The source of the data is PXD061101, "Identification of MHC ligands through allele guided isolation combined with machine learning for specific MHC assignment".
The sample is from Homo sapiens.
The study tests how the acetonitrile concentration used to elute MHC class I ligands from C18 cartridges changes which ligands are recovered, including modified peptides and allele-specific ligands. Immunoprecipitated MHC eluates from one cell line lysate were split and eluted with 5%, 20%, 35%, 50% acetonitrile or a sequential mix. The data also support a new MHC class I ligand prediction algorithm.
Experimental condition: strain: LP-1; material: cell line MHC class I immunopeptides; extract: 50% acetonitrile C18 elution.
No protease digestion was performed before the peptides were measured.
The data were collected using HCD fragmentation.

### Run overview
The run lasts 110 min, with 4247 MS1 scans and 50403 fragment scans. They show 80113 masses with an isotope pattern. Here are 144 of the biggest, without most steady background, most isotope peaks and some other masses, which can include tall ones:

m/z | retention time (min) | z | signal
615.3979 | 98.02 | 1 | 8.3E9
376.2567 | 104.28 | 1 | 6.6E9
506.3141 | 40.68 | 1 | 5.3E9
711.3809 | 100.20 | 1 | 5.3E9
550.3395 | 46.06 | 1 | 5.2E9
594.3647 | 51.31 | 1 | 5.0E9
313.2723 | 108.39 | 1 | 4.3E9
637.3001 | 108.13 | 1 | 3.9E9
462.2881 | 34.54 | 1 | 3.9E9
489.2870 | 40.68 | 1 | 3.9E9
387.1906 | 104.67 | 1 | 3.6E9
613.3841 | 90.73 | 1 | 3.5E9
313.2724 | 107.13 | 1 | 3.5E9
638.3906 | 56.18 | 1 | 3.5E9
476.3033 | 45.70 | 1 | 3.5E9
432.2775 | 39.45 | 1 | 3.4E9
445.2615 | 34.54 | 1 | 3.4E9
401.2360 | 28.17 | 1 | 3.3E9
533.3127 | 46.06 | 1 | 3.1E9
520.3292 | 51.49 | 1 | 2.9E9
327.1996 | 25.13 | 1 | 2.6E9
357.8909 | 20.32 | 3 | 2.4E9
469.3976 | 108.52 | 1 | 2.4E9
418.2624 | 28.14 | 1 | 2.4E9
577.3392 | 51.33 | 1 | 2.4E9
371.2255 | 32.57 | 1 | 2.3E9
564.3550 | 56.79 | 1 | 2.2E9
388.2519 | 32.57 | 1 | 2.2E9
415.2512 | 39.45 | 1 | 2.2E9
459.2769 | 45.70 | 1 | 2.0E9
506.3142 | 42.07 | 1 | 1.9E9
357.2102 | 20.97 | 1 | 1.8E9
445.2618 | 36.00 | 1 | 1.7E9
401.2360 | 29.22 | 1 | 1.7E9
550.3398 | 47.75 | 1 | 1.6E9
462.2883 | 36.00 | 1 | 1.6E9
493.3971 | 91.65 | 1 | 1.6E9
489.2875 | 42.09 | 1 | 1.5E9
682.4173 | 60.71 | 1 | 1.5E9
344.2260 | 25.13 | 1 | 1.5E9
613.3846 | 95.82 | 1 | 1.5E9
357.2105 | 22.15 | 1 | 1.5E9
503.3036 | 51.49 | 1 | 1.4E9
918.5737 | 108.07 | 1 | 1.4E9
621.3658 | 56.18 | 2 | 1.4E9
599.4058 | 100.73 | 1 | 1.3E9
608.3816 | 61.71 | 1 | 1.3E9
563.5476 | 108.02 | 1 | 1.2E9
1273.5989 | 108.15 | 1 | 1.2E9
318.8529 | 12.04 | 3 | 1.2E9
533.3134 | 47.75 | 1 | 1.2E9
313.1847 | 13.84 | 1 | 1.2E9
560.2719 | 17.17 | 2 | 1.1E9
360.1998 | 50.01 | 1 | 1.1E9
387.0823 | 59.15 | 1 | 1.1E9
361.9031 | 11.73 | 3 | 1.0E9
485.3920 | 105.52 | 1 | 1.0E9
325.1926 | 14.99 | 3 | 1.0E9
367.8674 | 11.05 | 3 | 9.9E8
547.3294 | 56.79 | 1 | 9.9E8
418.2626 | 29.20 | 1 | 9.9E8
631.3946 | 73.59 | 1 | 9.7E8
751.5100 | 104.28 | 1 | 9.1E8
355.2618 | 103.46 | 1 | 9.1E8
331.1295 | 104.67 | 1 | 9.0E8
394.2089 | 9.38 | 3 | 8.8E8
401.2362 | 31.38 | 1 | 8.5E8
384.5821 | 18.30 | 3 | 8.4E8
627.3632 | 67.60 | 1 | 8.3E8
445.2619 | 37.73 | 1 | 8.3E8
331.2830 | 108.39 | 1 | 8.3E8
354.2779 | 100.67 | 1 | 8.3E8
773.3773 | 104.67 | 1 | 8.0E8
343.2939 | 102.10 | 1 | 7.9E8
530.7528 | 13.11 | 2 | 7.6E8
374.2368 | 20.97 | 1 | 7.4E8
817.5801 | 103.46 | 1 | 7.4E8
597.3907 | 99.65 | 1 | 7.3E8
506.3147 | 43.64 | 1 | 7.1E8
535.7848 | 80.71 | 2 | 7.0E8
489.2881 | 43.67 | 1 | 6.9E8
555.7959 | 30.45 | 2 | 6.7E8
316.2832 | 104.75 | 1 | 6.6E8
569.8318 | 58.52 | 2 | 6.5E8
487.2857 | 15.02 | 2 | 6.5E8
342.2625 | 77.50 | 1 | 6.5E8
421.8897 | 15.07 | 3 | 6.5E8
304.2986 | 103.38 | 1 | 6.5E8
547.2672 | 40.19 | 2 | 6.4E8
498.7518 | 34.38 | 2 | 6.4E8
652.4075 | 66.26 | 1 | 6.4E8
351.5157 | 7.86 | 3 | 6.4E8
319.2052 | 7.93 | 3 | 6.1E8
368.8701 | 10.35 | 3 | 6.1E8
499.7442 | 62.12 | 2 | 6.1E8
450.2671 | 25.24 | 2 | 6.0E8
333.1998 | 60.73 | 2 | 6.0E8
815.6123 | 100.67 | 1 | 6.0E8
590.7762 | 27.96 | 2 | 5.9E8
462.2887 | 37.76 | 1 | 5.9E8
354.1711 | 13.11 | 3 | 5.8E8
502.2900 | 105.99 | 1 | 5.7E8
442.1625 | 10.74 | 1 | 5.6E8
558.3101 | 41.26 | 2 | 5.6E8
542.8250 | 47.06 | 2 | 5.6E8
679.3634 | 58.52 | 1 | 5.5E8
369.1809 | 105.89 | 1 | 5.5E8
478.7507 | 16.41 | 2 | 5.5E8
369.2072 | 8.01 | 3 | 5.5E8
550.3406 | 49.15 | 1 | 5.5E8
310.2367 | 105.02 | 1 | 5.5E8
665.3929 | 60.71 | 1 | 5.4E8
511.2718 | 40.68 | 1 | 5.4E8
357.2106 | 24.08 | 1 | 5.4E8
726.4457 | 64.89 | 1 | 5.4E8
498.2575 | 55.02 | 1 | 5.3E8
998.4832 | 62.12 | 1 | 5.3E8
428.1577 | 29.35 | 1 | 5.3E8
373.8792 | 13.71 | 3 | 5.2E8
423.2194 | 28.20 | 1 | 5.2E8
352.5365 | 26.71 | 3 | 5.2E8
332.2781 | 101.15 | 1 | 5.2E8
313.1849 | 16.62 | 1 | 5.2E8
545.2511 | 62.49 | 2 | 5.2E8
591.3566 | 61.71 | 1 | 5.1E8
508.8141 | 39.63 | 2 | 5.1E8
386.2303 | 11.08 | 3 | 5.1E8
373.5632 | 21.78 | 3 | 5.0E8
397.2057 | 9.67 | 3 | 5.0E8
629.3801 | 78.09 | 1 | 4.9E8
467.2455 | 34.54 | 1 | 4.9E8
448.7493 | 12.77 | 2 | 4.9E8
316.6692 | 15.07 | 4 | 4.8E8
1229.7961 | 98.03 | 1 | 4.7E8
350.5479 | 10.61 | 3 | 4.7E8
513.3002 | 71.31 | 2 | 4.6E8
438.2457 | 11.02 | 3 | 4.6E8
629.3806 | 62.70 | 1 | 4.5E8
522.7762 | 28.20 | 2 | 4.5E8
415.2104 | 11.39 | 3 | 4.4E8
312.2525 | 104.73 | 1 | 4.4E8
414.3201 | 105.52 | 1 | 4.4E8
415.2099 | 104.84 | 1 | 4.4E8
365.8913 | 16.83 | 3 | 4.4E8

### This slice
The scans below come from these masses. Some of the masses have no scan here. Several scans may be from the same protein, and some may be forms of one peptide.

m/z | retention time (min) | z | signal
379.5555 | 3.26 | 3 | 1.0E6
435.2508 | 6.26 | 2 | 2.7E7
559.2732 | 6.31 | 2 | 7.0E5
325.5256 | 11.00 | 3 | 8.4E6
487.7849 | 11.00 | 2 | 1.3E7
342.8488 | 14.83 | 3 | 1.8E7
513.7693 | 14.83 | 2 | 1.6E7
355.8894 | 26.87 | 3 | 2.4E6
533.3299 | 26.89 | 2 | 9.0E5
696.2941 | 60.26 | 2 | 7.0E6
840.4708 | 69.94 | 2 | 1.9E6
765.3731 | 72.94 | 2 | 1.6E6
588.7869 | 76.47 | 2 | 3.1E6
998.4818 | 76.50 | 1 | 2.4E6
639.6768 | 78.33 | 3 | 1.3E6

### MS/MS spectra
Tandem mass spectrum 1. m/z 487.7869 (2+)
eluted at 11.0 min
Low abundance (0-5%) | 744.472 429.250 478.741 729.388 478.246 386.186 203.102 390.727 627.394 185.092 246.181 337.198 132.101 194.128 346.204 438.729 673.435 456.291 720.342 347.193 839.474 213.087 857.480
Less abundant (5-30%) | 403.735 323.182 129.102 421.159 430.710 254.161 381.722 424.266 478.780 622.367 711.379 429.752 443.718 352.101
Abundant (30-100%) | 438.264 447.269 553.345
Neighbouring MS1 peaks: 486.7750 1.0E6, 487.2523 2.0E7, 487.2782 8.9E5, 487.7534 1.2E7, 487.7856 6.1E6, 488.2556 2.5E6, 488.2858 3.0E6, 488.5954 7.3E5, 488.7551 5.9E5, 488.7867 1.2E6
Ion assignments:
* 246.181 = y2
* 673.435 = y6
* 744.472 = y7
* 729.388 = b7
* 857.480 = b8
* 429.250 = b8++
* 213.087 = b2-H2O
* 711.379 = b7-H2O
* 839.474 = b8-H2O
* 203.102 = a2
* 478.780 = precursor-H2O++
Proposed peptide: ETASRIAKV
Match probability: 90%
Competing matches: nothing close
From: Protein furry homolog-like (FRYL, O94915)

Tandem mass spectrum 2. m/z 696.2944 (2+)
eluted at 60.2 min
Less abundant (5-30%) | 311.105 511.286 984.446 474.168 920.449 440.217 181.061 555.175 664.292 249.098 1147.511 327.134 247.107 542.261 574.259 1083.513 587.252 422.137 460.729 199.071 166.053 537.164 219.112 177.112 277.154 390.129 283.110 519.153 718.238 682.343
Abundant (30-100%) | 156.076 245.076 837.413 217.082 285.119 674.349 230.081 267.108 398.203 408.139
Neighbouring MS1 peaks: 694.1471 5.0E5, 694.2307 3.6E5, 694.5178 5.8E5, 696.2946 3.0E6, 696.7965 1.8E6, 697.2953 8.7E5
Ion assignments:
* 156.076 = y1
* 285.119 = y2
* 398.203 = y3
* 511.286 = y4
* 674.349 = y5
* 837.413 = y6
* 984.446 = y7
* 1147.511 = y8
* 574.259 = y8++
* 245.076 = b2
* 408.139 = b3
* 555.175 = b4
* 718.238 = b5
* 267.108 = y2-H2O
* 920.449 = y7-CH4SO
* 1083.513 = y8-CH4SO
* 542.261 = y8-CH4SO++
* 390.129 = b3-H2O
* 537.164 = b4-H2O
* 217.082 = a2
* 664.292 = precursor-CH4SO++
* 277.154 = int YL
* 283.110 = int YM[+15.9949]-CO
* 311.105 = int YM[+15.9949]
* 327.134 = int YY
* 440.217 = int YYL
* 474.168 = int YM[+15.9949]Y
* 587.252 = int M[+15.9949]YYL
Proposed peptide: DEYM[+15.9949]YYLIEH
Match probability: 99%
Competing matches: nothing close
From: MHC class II regulatory factor RFX1 (RFX1, P22670)

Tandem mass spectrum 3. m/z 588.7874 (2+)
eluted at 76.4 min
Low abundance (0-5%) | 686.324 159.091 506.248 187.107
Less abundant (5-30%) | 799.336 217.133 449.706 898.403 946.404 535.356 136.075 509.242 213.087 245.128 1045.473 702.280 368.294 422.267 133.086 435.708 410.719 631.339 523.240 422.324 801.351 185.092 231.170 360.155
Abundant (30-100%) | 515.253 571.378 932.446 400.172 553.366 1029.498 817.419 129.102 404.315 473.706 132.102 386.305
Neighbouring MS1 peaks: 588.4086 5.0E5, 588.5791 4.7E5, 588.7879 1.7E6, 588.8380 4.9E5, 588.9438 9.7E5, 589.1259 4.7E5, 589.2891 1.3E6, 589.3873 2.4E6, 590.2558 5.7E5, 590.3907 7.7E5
Ion assignments:
* 132.102 = y1
* 231.170 = y2
* 631.339 = y5
* 817.419 = y6
* 932.446 = y7
* 1029.498 = y8
* 515.253 = y8++
* 245.128 = b2
* 360.155 = b3
* 946.404 = b7
* 473.706 = b7++
* 1045.473 = b8
* 523.240 = b8++
* 506.248 = y8-H2O++
* 217.133 = a2
* 185.092 = int PD-CO
* 213.087 = int PD
* 799.336 = int PDWRED
* 159.091 = imm W
Proposed peptide: FPDWREDVL
Match probability: 99%
Competing matches: nothing close
From: Protein furry homolog-like (FRYL, O94915)

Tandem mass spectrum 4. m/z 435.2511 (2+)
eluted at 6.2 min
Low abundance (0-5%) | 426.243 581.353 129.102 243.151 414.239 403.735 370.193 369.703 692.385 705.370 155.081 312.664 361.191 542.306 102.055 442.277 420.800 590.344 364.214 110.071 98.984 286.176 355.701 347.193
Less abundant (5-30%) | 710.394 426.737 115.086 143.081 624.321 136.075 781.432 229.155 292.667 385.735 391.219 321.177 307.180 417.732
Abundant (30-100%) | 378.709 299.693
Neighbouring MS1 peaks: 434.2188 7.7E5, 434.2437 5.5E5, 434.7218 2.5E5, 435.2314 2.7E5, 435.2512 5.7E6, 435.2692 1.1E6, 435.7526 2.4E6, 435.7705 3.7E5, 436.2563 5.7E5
Ion assignments:
* 229.155 = y2
* 286.176 = y3
* 442.277 = y4
* 299.693 = y5++
* 364.214 = y6++
* 143.081 = b2
* 292.667 = b5++
* 321.177 = b6++
* 369.703 = b7++
* 581.353 = y5-NH3
* 710.394 = y6-NH3
* 355.701 = y6-NH3++
* 781.432 = y7-NH3
* 391.219 = y7-NH3++
* 624.321 = b6-NH3
* 312.664 = b6-NH3++
* 361.191 = b7-NH3++
* 115.086 = a2
* 426.243 = precursor-H2O++
* 426.737 = precursor-NH3++
* 155.081 = int GP
* 102.055 = imm E
Proposed peptide: AAERRGPL
Match probability: 98%
Competing matches: nothing close
From: HLA class II histocompatibility antigen, DR alpha chain (HLA-DRA, P01903)

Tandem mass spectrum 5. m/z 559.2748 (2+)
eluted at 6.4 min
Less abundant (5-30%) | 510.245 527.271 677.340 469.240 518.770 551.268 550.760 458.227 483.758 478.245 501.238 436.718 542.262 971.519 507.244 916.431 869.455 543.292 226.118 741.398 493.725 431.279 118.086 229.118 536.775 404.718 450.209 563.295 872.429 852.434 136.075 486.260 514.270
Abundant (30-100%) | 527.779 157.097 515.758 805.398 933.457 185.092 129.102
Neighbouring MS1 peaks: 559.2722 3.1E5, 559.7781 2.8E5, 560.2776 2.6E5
Ion assignments:
* 563.295 = y4
* 677.340 = y5
* 805.398 = y6
* 933.457 = y7
* 515.758 = y8++
* 185.092 = b2
* 493.725 = b8++
* 741.398 = y6-CH4SO
* 869.455 = y7-CH4SO
* 916.431 = y7-NH3
* 483.758 = y8-CH4SO++
* 507.244 = y8-NH3++
* 157.097 = a2
* 550.760 = precursor-NH3++
* 527.271 = int QQNR
Proposed peptide: SPQQNRQM[+15.9949]L
Match probability: 99%
Competing matches: nothing close
From: Microtubule-actin cross-linking factor 1, isoforms 1/2/3/4/5 (MACF1, Q9UPN3)

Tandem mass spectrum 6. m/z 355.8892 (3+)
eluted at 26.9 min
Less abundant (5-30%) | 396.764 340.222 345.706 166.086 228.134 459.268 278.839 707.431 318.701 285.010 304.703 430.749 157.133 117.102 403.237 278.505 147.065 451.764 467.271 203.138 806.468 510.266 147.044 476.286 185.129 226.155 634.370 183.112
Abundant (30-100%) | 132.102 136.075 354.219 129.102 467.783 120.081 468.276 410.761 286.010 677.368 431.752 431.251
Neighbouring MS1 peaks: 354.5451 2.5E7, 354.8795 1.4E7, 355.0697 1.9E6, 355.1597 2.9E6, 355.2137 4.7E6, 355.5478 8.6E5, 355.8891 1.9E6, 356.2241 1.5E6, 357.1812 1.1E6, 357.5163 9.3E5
Ion assignments:
* 132.102 = y1
* 318.701 = b5++
* 707.431 = b6
* 354.219 = b6++
* 410.761 = b7++
* 467.783 = b8++
* 228.134 = y2-H2O
* 345.706 = b6-NH3++
* 459.268 = b8-NH3++
Proposed peptide: KTRHLALNL
Match probability: 99%
Competing matches: nothing close
From: Structural maintenance of chromosomes protein 1A (SMC1A, Q14683)

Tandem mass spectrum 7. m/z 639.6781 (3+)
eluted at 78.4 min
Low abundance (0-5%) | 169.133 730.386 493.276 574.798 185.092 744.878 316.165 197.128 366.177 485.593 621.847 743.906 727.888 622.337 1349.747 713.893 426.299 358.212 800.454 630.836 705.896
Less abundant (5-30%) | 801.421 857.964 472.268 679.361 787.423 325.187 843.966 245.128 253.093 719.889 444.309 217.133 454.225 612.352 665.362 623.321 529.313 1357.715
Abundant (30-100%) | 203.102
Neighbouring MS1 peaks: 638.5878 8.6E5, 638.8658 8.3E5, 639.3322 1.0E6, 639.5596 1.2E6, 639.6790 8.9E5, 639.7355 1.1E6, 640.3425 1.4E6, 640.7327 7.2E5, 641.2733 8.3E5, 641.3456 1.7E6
Ion assignments:
* 203.102 = y2
* 253.093 = b2
* 366.177 = b3
* 1357.715 = b10
* 679.361 = b10++
* 727.888 = b11++
* 801.421 = b12++
* 857.964 = b13++
* 185.092 = y2-H2O
* 217.133 = int PF-CO
* 245.128 = int PF
* 358.212 = int LPF
Proposed peptide: DHLFRKFHYLPFLPS
Match probability: 90%
Competing matches: nothing close
From: HLA class II histocompatibility antigen, DR alpha chain (HLA-DRA, P01903)

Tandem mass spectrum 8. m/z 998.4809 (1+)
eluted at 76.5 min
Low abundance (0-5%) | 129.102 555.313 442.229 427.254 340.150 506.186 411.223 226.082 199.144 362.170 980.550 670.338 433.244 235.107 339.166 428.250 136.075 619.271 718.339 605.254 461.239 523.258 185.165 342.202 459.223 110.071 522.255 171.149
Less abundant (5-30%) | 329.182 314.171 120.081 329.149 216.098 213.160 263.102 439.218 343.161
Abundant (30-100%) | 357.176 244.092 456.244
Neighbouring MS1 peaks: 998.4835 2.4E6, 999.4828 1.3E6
Ion assignments:
* 329.149 = y2
* 244.092 = b2
* 357.176 = b3
* 456.244 = b4
* 555.313 = b5
* 670.338 = b6
* 439.218 = b4-NH3
* 216.098 = a2
* 329.182 = a3
* 428.250 = a4
* 171.149 = int VV-CO
* 185.165 = int IV-CO
* 199.144 = int VV
* 213.160 = int IV
* 235.107 = int DF-CO
* 263.102 = int DF
* 314.171 = int VVD
* 342.202 = int EIV
* 362.170 = int VDF
* 427.254 = int IVVD
* 461.239 = int VVDF
* 120.081 = imm F
* 136.075 = imm Y
Proposed peptide: NEIVVDFY
Match probability: 99%
Competing matches: nothing close
From: Translation factor GUF1, mitochondrial (GUF1, Q8N442)

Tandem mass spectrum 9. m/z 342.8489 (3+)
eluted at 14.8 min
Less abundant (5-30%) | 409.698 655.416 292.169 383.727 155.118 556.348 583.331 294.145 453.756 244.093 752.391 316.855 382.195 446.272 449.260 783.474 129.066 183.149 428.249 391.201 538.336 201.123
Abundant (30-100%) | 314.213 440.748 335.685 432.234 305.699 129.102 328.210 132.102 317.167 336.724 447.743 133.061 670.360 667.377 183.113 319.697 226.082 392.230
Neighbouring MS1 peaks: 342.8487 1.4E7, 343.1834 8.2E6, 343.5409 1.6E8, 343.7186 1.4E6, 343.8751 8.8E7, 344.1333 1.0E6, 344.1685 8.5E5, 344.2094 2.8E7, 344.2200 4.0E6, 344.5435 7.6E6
Ion assignments:
* 132.102 = y1
* 446.272 = y4
* 583.331 = y5
* 292.169 = y5++
* 670.360 = y6
* 335.685 = y6++
* 392.230 = y7++
* 244.093 = b2
* 201.123 = y2-H2O
* 447.743 = y8-NH3++
* 226.082 = b2-H2O
Proposed peptide: DQISHRASL
Match probability: 99%
Competing matches: nothing close
From: Zinc finger CCCH-type antiviral protein 1 (ZC3HAV1, Q7Z2W4)

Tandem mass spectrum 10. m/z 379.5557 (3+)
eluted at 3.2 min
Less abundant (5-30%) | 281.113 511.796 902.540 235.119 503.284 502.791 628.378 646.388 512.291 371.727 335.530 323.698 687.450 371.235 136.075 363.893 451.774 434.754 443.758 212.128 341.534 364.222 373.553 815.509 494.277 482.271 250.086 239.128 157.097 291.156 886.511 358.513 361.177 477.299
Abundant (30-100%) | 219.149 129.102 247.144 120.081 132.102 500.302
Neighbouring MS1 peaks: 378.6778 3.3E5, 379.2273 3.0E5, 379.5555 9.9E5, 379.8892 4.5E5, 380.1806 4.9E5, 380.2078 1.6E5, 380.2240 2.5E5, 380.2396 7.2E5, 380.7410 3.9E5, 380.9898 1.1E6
Ion assignments:
* 132.102 = y1
* 687.450 = y6
* 815.509 = y7
* 902.540 = y8
* 451.774 = y8++
* 500.302 = y9++
* 235.119 = b2
* 503.284 = b9++
* 494.277 = b9-H2O++
* 373.553 = precursor-H2O+++
Proposed peptide: HPSQTVRKAL
Match probability: 99%
Competing matches: nothing close
From: Leucine-rich repeat flightless-interacting protein 1 (LRRFIP1, Q32MZ4)

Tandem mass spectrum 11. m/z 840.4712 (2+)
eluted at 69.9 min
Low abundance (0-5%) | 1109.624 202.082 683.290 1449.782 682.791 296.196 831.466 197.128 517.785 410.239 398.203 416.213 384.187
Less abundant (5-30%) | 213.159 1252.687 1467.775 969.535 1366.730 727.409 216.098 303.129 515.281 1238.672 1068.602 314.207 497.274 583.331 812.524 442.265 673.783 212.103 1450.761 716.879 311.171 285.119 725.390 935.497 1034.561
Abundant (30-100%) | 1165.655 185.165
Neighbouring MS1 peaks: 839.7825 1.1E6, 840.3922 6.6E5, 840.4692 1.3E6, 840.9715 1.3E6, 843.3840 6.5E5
Ion assignments:
* 442.265 = y4
* 727.409 = y6
* 969.535 = y8
* 1068.602 = y9
* 1165.655 = y10
* 583.331 = y10++
* 1252.687 = y11
* 1366.730 = y12
* 1467.775 = y13
* 213.159 = b2
* 314.207 = b3
* 515.281 = b5
* 1109.624 = b10
* 1238.672 = b11
* 725.390 = b13++
* 1450.761 = y13-NH3
* 296.196 = b3-H2O
* 410.239 = b4-H2O
* 497.274 = b5-H2O
* 716.879 = b13-NH3++
* 185.165 = a2
* 831.466 = precursor-H2O++
* 197.128 = int PV
* 202.082 = int NS
* 212.103 = int PN
* 216.098 = int TN
* 285.119 = int TNS-H2O
* 303.129 = int TNS
* 311.171 = int PNV
* 398.203 = int NSPV
* 416.213 = int LTNS
Proposed peptide: VLTNSPVELREPNVL
Match probability: 99%
Competing matches: nothing close
From: HLA class II histocompatibility antigen, DR alpha chain (HLA-DRA, P01903)

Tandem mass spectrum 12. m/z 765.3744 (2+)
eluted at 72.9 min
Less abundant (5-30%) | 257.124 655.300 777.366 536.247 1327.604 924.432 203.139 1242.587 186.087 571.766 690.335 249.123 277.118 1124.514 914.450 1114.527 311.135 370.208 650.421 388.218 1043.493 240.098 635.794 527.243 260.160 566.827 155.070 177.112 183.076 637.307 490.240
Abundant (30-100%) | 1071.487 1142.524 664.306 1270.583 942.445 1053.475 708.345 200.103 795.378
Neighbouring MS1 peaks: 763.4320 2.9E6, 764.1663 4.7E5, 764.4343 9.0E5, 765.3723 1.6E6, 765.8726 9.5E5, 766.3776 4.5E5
Ion assignments:
* 203.139 = y2
* 260.160 = y3
* 388.218 = y4
* 277.118 = b2
* 490.240 = b4
* 637.307 = b5
* 708.345 = b6
* 795.378 = b7
* 942.445 = b8
* 1071.487 = b9
* 536.247 = b9++
* 1142.524 = b10
* 571.766 = b10++
* 1270.583 = b11
* 635.794 = b11++
* 1327.604 = b12
* 664.306 = b12++
* 370.208 = y4-H2O
* 690.335 = b6-H2O
* 777.366 = b7-H2O
* 924.432 = b8-H2O
* 1053.475 = b9-H2O
* 527.243 = b9-H2O++
* 1124.514 = b10-H2O
* 655.300 = b12-H2O++
* 249.123 = a2
* 914.450 = a8
* 1043.493 = a9
* 1114.527 = a10
* 1242.587 = a11
* 186.087 = int QG
* 200.103 = int AQ
* 257.124 = int AQG
Proposed peptide: EFGRFASFEAQGAL
Match probability: 99%
Competing matches: nothing close
From: HLA class II histocompatibility antigen, DR alpha chain (HLA-DRA, P01903)

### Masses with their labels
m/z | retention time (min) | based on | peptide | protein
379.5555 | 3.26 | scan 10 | HPSQTVRKAL | LRRFIP1
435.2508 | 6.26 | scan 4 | AAERRGPL | HLA-DRA
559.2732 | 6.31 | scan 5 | SPQQNRQM[+15.9949]L | MACF1
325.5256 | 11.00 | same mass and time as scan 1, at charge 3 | ETASRIAKV | FRYL
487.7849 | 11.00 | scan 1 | ETASRIAKV | FRYL
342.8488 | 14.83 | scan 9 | DQISHRASL | ZC3HAV1
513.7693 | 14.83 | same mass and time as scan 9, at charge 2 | DQISHRASL | ZC3HAV1
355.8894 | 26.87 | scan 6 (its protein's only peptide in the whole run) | KTRHLALNL | SMC1A (rests on one peptide)
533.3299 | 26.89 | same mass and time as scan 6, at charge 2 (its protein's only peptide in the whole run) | KTRHLALNL | SMC1A (rests on one peptide)
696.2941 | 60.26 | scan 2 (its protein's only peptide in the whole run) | DEYM[+15.9949]YYLIEH | RFX1 (rests on one peptide)
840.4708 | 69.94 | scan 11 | VLTNSPVELREPNVL | HLA-DRA
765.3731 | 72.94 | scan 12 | EFGRFASFEAQGAL | HLA-DRA
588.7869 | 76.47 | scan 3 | FPDWREDVL | FRYL
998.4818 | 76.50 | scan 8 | NEIVVDFY | GUF1
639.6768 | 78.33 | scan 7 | DHLFRKFHYLPFLPS | HLA-DRA

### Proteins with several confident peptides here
- Scans 1 and 3: 2 peptides of Protein furry homolog-like (FRYL, O94915). These scans cover residues 607-615 and 2124-2132 of its 3013 residues.
- Scans 4, 7, 11 and 12: 4 peptides of HLA class II histocompatibility antigen, DR alpha chain (HLA-DRA, P01903). These scans cover residues 72-85, 116-130, 167-181 and 247-254 of its 254 residues.